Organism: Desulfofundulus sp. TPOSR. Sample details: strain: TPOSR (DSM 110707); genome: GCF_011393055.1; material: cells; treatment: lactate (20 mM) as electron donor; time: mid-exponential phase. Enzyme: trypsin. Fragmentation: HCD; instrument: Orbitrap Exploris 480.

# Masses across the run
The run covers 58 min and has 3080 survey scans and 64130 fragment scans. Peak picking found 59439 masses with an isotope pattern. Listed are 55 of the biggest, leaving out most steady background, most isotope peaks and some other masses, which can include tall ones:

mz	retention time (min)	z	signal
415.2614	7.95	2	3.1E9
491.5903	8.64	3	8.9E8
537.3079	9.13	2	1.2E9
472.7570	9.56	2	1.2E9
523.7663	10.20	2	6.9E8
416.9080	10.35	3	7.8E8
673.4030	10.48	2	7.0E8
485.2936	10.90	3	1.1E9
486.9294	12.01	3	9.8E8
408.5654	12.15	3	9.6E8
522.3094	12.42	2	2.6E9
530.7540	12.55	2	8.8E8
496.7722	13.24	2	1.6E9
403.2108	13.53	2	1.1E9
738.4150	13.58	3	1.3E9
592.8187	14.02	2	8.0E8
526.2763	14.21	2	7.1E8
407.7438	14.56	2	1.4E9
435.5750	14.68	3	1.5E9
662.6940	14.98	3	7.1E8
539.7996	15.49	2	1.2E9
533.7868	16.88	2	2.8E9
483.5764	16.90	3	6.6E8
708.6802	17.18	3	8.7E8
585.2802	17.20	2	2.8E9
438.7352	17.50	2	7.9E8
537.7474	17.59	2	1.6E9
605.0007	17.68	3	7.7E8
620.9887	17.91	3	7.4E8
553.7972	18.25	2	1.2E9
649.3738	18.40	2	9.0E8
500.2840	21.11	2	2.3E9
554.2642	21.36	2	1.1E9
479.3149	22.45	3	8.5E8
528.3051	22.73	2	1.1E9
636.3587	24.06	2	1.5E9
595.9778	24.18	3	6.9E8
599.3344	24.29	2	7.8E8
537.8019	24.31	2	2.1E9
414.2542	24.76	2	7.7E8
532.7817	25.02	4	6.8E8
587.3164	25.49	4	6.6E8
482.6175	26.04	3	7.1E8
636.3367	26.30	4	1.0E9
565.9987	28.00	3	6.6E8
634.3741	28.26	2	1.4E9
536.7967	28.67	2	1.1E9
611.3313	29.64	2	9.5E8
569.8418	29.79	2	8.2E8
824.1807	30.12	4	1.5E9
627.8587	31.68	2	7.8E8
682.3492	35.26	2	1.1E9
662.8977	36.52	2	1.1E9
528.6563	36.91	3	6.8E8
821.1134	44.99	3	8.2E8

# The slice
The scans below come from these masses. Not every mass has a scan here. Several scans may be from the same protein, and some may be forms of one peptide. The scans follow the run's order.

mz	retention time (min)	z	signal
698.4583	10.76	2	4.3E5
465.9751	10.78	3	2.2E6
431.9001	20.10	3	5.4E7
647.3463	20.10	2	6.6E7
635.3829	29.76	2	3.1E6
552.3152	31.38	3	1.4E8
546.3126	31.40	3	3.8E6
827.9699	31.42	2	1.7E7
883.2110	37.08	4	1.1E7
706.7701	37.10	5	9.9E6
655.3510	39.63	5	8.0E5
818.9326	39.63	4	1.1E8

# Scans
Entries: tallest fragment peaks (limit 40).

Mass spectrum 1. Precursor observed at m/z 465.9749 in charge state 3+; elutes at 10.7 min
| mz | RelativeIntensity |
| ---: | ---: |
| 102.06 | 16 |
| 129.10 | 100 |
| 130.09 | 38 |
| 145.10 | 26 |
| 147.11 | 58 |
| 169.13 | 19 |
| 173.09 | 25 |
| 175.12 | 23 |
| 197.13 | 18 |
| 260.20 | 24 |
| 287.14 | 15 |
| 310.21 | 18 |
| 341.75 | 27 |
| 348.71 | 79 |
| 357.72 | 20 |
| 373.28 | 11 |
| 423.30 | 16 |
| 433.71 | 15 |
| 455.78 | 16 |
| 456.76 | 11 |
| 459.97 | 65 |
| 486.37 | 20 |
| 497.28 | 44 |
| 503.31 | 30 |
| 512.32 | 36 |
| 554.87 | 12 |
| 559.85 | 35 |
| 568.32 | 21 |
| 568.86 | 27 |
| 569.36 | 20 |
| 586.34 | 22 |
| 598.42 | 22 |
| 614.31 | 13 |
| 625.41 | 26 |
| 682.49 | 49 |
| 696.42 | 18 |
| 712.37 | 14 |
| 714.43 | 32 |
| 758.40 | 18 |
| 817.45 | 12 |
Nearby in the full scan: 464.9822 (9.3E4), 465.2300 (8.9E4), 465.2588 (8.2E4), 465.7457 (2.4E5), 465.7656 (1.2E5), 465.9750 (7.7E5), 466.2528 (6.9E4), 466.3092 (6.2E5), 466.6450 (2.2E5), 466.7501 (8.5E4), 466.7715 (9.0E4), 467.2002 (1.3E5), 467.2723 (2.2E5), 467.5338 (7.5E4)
Fragment assignments: 102.06 a1; 129.10 y1-H2O; 130.09 y1-NH3; 147.11 y1; 169.13 int. PV-CO; 173.09 a2; 197.13 int. PV; 260.20 y2; 310.21 int. PVI; 341.75 y6^2; 348.71 b6-H2O^2; 357.72 b6^2; 373.28 y3; 423.30 int. PVII; 455.78 b8^2; 459.97 parent-H2O^3; 486.37 y4; 503.31 b9-H2O^2; 512.32 b9^2; 559.85 b10-H2O^2; 568.32 b5-H2O; 568.86 b10^2; 586.34 b5; 598.42 y10^2; 625.41 b11^2; 682.49 y6; 696.42 b6-H2O; 714.43 b6
Top candidate: EATRKKPVIILK (very high)
Protein: Acetyltransferase (SAMN02745219_01243, A0A1M6ELP2, Desulfofundulus thermosubterraneus)

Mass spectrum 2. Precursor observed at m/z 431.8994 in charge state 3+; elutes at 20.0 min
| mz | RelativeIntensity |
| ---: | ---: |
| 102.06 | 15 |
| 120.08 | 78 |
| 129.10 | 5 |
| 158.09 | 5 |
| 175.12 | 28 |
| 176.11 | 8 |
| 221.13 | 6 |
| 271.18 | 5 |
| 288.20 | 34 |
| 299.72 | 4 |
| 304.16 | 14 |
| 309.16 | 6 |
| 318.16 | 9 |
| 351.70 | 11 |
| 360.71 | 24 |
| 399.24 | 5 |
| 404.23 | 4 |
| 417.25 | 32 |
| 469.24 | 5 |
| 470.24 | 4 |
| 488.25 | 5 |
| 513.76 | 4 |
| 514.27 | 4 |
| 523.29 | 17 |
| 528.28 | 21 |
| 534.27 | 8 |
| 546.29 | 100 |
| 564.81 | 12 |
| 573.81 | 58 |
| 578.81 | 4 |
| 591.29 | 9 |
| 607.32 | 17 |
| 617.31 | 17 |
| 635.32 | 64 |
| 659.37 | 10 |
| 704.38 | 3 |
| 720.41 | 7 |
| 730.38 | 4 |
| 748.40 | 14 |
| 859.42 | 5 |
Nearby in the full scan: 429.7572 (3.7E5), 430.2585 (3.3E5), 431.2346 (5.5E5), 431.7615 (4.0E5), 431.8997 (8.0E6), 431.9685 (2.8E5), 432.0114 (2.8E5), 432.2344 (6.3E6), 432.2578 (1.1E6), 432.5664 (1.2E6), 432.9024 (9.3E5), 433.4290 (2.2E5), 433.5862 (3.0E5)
Fragment assignments: nothing assigned
Top candidate: no peptide assigned

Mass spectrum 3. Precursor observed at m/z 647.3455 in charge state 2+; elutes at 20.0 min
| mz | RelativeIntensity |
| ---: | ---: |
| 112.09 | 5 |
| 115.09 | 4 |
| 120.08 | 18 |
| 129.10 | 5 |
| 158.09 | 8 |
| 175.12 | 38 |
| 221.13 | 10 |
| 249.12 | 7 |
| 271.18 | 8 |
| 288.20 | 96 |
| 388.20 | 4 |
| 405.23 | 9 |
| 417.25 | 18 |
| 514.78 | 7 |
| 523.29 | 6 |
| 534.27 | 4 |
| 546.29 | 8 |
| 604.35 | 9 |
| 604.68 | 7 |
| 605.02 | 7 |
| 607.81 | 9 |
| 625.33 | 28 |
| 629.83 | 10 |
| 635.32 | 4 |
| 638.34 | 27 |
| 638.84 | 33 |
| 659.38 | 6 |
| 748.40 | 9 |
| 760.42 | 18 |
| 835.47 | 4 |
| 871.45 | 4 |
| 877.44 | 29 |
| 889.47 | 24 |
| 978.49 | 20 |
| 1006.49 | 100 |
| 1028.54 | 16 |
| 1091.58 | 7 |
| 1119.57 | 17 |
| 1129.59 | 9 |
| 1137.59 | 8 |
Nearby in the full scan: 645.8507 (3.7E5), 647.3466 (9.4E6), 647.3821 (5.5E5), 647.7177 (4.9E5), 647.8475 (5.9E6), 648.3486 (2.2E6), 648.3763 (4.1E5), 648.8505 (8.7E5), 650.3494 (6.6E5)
Fragment assignments: nothing assigned
Top candidate: unidentified

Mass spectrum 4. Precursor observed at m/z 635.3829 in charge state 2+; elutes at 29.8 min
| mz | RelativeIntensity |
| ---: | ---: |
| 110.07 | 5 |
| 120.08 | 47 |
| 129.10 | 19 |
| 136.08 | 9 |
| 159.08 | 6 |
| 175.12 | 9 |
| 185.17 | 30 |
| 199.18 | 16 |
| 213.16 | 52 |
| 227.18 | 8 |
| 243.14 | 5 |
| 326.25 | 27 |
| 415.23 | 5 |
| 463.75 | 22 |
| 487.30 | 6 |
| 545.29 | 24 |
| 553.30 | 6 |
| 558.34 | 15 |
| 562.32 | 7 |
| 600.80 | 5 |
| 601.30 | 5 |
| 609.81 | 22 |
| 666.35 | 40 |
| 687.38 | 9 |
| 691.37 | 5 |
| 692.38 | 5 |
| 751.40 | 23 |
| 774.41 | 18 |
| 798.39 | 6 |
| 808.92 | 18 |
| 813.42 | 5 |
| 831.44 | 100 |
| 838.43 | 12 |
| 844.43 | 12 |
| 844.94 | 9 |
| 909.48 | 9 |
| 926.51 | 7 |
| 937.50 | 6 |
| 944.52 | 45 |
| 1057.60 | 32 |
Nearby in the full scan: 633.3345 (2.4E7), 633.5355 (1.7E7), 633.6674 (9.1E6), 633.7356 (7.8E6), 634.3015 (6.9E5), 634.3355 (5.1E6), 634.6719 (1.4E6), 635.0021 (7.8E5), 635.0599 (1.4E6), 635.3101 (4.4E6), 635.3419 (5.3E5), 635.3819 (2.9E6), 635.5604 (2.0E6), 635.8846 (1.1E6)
Fragment assignments: 175.12 y1; 185.17 a2; 199.18 int. LL-CO; 213.16 b2; 227.18 int. LL; 326.25 b3; 487.30 y5; 558.34 y6; 687.38 y7; 774.41 y8; 813.42 y9-H2O; 831.44 y9; 926.51 y10-H2O; 944.52 y10; 1057.60 y11
Top candidate: LVLLGSEAAAVAR (very high)
Protein: a variant or close relative of Acetyltransferase (SAMN02745219_01243, A0A1M6ELP2, Desulfofundulus thermosubterraneus)
Likely co-fragmented peptide: MDKYIFPAVFETGEKK (3+, m/z 635.00): 562.32 y5; 691.37 y6; 798.39 b6; 838.43 y7

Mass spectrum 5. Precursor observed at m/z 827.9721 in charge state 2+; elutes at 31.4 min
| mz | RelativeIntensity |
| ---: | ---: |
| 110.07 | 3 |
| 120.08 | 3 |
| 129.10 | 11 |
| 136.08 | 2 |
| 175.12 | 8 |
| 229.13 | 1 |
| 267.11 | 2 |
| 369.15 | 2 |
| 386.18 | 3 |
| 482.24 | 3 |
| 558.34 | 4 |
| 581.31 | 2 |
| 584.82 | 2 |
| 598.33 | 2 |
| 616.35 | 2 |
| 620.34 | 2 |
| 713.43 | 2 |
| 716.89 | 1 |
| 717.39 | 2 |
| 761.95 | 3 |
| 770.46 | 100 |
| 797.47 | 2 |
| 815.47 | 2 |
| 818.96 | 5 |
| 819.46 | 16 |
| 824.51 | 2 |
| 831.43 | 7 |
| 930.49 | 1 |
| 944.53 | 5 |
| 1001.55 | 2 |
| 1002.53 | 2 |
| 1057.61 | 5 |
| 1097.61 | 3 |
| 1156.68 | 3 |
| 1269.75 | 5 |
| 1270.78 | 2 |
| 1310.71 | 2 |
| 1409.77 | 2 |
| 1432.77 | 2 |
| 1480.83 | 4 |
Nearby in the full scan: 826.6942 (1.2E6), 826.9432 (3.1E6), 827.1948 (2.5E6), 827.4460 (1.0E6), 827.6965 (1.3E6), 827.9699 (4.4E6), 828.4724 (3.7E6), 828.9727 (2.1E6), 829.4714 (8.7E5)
Against scan 4, the neutral mass is about 385.18 Da heavier. Shared peaks include that scan's y1, y6, y9, y10 and y11. Moved by the same mass: scan 4's b2 to 598.33 (b5 here).
Fragment assignments: 175.12 y1; 229.13 y2-NH3; 369.15 b3-NH3; 386.18 b3; 482.24 b4-NH3; 558.34 y6; 581.31 b5-NH3; 584.82 b11^2; 598.33 b5; 620.34 b12^2; 713.43 y14^2; 761.95 y15-NH3^2; 770.46 y15^2; 818.96 parent-H2O^2; 819.46 parent-NH3^2; 824.51 b7; 831.43 y9; 944.53 y10; 1057.61 y11; 1097.61 b10; 1156.68 y12; 1269.75 y13; 1310.71 b13; 1409.77 b14; 1480.83 b15
Top candidate: DNRLVLLGSEAAAVAR (very high)
Protein: a variant or close relative of Acetyltransferase (SAMN02745219_01243, A0A1M6ELP2, Desulfofundulus thermosubterraneus)

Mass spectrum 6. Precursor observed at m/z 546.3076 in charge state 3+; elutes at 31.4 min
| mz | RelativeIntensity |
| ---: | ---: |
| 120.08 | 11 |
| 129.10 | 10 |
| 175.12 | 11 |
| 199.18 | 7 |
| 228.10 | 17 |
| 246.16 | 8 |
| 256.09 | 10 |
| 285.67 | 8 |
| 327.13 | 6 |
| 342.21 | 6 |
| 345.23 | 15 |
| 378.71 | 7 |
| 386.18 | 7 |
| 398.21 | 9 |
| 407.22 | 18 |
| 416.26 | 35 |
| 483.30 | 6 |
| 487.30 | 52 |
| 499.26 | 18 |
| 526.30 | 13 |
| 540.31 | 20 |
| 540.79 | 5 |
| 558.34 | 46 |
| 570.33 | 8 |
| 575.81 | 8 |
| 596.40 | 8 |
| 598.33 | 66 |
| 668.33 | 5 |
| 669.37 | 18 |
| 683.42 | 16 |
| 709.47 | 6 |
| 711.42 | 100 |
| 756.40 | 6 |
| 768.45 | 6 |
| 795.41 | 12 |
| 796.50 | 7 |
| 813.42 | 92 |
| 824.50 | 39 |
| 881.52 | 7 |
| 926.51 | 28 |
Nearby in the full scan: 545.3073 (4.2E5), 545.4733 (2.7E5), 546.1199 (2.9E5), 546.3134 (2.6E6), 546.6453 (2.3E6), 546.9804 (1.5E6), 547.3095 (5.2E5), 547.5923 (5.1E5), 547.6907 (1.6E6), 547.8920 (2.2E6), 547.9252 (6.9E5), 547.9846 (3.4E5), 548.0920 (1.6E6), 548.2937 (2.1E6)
Against scan 5, this peptide measures about 18.03 Da lighter. The peaks in common include scan 5's b3, b5, b7, y1 and y6. Shifted by that mass, divided by the ion's charge: scan 5's b11^2 to 575.81, y9 to 813.42, y10 to 926.51.
Fragment assignments: 175.12 y1; 246.16 y2; 256.09 int. GSE(-18.01); 327.13 int. GSE(-18.01)A; 345.23 y3; 378.71 y8^2; 386.18 b3; 398.21 y9-H2O^2; 407.22 y9^2; 416.26 y4; 483.30 int. NRLV; 487.30 y5; 499.26 b4; 558.34 y6; 570.33 a5; 575.81 b11^2; 598.33 b5; 669.37 y7; 683.42 a6; 711.42 b6; 756.40 y8; 795.41 y9-H2O; 796.50 a7; 813.42 y9; 824.50 b7; 881.52 b8; 926.51 y10
Top candidate: DNRLVLLGSE(-18.01)AAAVAR (moderate) / DNRLVLLGS(-18.01)EAAAVAR (very low)
Protein: a variant or close relative of Acetyltransferase (SAMN02745219_01243, A0A1M6ELP2, Desulfofundulus thermosubterraneus)

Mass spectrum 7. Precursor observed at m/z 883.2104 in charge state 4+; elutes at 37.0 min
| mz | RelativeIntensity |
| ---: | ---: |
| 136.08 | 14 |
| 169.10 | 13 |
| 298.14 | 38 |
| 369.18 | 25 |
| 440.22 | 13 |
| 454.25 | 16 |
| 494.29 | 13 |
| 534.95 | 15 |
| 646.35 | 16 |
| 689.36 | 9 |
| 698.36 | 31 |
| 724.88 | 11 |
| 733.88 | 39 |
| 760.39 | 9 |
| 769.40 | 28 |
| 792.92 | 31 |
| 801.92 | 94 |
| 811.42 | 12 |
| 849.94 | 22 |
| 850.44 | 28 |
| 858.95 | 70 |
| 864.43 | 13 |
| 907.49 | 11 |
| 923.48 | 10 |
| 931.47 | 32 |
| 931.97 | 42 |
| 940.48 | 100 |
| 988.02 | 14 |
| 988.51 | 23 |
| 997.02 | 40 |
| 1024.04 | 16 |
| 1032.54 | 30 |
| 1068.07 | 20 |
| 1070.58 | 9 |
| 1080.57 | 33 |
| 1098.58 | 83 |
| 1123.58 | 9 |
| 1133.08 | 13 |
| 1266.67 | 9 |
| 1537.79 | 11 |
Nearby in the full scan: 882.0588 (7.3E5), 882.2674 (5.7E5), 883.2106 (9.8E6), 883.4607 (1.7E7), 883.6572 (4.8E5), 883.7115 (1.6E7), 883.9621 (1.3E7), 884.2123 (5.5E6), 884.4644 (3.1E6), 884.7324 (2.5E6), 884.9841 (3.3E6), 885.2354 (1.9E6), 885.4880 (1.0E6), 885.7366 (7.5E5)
Fragment assignments: 136.08 imm. Y; 169.10 int. PA; 298.14 int. PAE; 369.18 int. PAEA; 440.22 int. PAEAA; 454.25 y7^2; 494.29 y3; 534.95 y14^3; 646.35 y11^2; 689.36 b13-H2O^2; 698.36 b13^2; 724.88 b14-H2O^2; 733.88 b14^2; 760.39 b15-H2O^2; 769.40 b15^2; 792.92 y14-H2O^2; 801.92 y14^2; 811.42 y22^3; 849.94 y15-H2O^2; 850.44 y6; 858.95 y15^2; 907.49 y7; 931.47 y16-H2O^2; 931.97 y16-NH3^2; 940.48 y16^2; 988.02 y17-H2O^2; 988.51 y17-NH3^2; 997.02 y17^2; 1024.04 y18-NH3^2; 1032.54 y18^2; 1068.07 y19^2; 1080.57 b10-H2O; 1098.58 b10; 1123.58 y20-H2O^2; 1266.67 b12; 1537.79 b15
Top candidate: ETIDELRAGLPAEAALYNPVDVLGDGK(+42.01)ADRYR (high)
Protein: a variant or close relative of Acetyltransferase (SAMN02745219_01243, A0A1M6ELP2, Desulfofundulus thermosubterraneus)

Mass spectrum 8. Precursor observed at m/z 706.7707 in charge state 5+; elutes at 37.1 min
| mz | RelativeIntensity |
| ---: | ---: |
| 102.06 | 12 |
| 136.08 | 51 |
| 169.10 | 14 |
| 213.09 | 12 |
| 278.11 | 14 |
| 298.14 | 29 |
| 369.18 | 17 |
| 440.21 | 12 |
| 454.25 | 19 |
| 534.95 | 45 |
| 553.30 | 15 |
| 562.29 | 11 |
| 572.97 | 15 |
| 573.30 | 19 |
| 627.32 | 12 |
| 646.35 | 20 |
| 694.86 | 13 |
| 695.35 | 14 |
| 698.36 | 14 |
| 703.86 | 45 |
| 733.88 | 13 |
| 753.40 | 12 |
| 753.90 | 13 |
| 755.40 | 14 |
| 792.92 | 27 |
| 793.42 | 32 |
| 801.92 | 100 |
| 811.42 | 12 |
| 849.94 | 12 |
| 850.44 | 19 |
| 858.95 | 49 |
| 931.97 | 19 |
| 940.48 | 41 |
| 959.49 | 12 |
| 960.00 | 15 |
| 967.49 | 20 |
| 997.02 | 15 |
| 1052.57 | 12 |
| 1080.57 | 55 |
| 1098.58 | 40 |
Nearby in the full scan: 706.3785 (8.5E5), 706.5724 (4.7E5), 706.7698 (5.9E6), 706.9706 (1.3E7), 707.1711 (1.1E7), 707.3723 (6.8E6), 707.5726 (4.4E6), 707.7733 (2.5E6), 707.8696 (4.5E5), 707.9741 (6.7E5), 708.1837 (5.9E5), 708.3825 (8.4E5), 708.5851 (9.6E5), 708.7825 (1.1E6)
The same neutral mass as scan 7, at another charge and at about the same time. Shared peaks include that scan's y7^2, y11^2, y14^2, y14^3, y15^2, y16^2, y17^2 and y22^3.
Fragment assignments: 102.06 a1; 136.08 imm. Y; 169.10 int. PA; 213.09 b2-H2O; 278.11 int. YN; 298.14 int. PAE; 369.18 int. PAEA; 454.25 y7^2; 534.95 y14^3; 572.97 y15^3; 573.30 y15^3 isotope; 627.32 y16^3; 646.35 y11^2; 694.86 y12-H2O^2; 695.35 y12-NH3^2; 698.36 b13^2; 703.86 y12^2; 733.88 b14^2; 753.40 y13^2; 753.90 y13^2 isotope; 792.92 y14-H2O^2; 793.42 y14-NH3^2; 801.92 y14^2; 811.42 y22^3; 849.94 y15-H2O^2; 850.44 y15-NH3^2; 858.95 y15^2; 931.97 y16-NH3^2; 940.48 y16^2; 967.49 b9-H2O; 997.02 y17^2; 1080.57 b10-H2O; 1098.58 b10
Top candidate: ETIDELRAGLPAEAALYNPVDVLGDGK(+42.01)ADRYR (high)
Protein: a variant or close relative of Acetyltransferase (SAMN02745219_01243, A0A1M6ELP2, Desulfofundulus thermosubterraneus)

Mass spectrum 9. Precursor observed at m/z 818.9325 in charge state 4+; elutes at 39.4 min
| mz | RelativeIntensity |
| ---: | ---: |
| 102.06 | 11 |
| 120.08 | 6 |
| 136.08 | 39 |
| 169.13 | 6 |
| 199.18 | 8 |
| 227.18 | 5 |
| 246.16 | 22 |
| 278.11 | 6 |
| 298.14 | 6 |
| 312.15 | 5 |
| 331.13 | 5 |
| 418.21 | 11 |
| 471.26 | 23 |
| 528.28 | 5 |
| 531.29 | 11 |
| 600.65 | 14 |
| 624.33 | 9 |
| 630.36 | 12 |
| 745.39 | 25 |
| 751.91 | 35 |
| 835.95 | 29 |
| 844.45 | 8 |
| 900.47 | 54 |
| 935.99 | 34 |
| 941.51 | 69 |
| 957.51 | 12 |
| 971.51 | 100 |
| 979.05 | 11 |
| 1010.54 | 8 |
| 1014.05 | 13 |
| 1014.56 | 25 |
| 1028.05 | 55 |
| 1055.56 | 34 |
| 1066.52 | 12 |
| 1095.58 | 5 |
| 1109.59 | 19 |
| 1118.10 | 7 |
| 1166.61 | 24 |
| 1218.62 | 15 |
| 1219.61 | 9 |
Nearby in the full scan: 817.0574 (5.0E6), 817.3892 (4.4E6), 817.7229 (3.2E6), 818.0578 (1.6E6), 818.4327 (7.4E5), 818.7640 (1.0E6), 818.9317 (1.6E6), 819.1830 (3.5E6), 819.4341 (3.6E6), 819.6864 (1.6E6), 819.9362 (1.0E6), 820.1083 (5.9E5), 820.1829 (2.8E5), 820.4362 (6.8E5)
Fragment assignments: 102.06 imm. E; 120.08 imm. F; 136.08 imm. Y; 246.16 y2; 278.11 int. YN; 298.14 int. PAE; 418.21 y4; 471.26 y9^2; 528.28 y10^2; 531.29 y5; 600.65 b16^3; 624.33 b17^3; 630.36 y6; 745.39 y7; 751.91 b13^2; 835.95 b15^2; 844.45 y8; 900.47 b16^2; 935.99 b17^2; 941.51 y9; 971.51 b18^2; 1028.05 b19^2; 1055.56 y10; 1109.59 b20^2; 1166.61 b21^2; 1218.62 y11
Top candidate: (+42.01)-FTKETIEDLRGGLPAEAALYNPVDVLGDAR (moderate) / FTK(+42.01)ETIEDLRGGLPAEAALYNPVDVLGDAR (very low)
Protein: Acetyltransferase (SAMN02745219_01243, A0A1M6ELP2, Desulfofundulus thermosubterraneus)

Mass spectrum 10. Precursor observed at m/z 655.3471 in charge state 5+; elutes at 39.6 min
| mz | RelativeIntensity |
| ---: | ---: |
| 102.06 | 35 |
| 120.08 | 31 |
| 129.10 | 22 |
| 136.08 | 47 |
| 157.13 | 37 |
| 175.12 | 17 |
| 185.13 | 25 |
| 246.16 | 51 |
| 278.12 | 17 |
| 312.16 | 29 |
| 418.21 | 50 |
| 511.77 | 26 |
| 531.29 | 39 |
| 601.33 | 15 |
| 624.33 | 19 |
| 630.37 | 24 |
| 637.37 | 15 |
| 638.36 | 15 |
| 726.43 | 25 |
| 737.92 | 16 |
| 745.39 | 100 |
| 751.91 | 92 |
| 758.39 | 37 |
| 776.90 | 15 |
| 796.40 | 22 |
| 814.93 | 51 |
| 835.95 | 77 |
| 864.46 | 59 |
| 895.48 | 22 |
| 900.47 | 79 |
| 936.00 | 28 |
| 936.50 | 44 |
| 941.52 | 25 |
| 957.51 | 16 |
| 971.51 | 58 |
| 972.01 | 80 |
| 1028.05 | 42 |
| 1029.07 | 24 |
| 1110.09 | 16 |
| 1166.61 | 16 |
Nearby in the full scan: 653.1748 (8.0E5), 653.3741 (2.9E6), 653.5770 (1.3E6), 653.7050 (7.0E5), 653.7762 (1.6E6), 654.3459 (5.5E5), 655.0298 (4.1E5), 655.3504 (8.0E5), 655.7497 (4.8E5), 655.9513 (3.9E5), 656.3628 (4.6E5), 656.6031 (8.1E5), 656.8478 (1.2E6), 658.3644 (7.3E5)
Fragment assignments: 102.06 imm. E; 120.08 imm. F; 136.08 imm. Y; 157.13 int. AL-CO; 175.12 y1; 185.13 int. AL; 246.16 y2; 278.12 int. YN; 312.16 int. PVD; 418.21 y4; 531.29 y5; 624.33 b17^3; 630.37 y6; 745.39 y7; 751.91 b13^2; 835.95 b15^2; 900.47 b16^2; 936.00 b17^2; 936.50 b17^2 isotope; 941.52 y9; 971.51 b18^2; 972.01 b18^2 isotope; 1028.05 b19^2; 1166.61 b21^2
Top candidate: (+42.01)-FTKETIEDLRGGLPAEAALYNPVDVLGDAR (moderate) / FTK(+42.01)ETIEDLRGGLPAEAALYNPVDVLGDAR (very low)
Protein: Acetyltransferase (SAMN02745219_01243, A0A1M6ELP2, Desulfofundulus thermosubterraneus)

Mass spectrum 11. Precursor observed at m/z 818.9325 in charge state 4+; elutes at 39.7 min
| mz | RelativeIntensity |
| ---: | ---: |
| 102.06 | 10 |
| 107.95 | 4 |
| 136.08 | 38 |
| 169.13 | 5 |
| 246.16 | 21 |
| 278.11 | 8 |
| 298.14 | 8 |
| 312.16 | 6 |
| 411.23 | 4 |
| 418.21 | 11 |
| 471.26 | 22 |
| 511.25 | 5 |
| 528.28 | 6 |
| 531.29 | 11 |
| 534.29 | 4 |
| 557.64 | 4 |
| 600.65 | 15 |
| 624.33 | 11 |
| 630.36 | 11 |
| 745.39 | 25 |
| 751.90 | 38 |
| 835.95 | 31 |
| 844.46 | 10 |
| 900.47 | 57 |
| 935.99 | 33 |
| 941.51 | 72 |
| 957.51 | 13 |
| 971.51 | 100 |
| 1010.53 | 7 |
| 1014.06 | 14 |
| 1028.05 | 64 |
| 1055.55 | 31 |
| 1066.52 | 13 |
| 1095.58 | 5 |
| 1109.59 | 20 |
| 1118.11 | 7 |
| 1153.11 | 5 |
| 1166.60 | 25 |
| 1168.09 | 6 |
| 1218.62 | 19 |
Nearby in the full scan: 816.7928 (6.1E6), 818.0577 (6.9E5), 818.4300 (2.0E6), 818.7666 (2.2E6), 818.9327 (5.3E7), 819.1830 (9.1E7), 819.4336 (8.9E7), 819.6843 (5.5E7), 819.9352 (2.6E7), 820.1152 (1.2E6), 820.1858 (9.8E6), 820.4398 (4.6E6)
Fragment assignments: 102.06 imm. E; 136.08 imm. Y; 246.16 y2; 278.11 int. YN; 298.14 int. PAE; 312.16 int. PVD; 411.23 int. LPAE; 418.21 y4; 471.26 y9^2; 528.28 y10^2; 531.29 y5; 557.64 b15^3; 600.65 b16^3; 624.33 b17^3; 630.36 y6; 745.39 y7; 751.90 b13^2; 835.95 b15^2; 844.46 y8; 900.47 b16^2; 935.99 b17^2; 941.51 y9; 971.51 b18^2; 1028.05 b19^2; 1055.55 y10; 1109.59 b20^2; 1166.60 b21^2; 1218.62 y11
Top candidate: (+42.01)-FTKETIEDLRGGLPAEAALYNPVDVLGDAR (high) / FTK(+42.01)ETIEDLRGGLPAEAALYNPVDVLGDAR (very low)
Protein: Acetyltransferase (SAMN02745219_01243, A0A1M6ELP2, Desulfofundulus thermosubterraneus)

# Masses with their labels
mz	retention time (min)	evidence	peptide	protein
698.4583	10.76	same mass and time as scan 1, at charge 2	EATRKKPVIILK	Acetyltransferase (A0A1M6ELP2)
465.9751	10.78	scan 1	EATRKKPVIILK	Acetyltransferase (A0A1M6ELP2)
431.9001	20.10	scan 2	not assigned	-
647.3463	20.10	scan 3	not assigned	-
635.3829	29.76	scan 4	LVLLGSEAAAVAR	a variant or close relative of Acetyltransferase (A0A1M6ELP2)
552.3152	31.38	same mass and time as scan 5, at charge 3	DNRLVLLGSEAAAVAR	a variant or close relative of Acetyltransferase (A0A1M6ELP2)
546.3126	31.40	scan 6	DNRLVLLGSE(-18.01)AAAVAR (site uncertain)	a variant or close relative of Acetyltransferase (A0A1M6ELP2)
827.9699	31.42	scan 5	DNRLVLLGSEAAAVAR	a variant or close relative of Acetyltransferase (A0A1M6ELP2)
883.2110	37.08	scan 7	ETIDELRAGLPAEAALYNPVDVLGDGK(+42.01)ADRYR	a variant or close relative of Acetyltransferase (A0A1M6ELP2)
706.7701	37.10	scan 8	ETIDELRAGLPAEAALYNPVDVLGDGK(+42.01)ADRYR	a variant or close relative of Acetyltransferase (A0A1M6ELP2)
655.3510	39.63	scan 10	(+42.01)-FTKETIEDLRGGLPAEAALYNPVDVLGDAR (site uncertain)	Acetyltransferase (A0A1M6ELP2)
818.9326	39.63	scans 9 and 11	(+42.01)-FTKETIEDLRGGLPAEAALYNPVDVLGDAR (site uncertain)	Acetyltransferase (A0A1M6ELP2)

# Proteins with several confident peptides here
- Scans 1, 4, 5, 6, 7, 8, 9, 10 and 11: 5 peptides of Acetyltransferase (SAMN02745219_01243, A0A1M6ELP2, Desulfofundulus thermosubterraneus) or of its close relatives.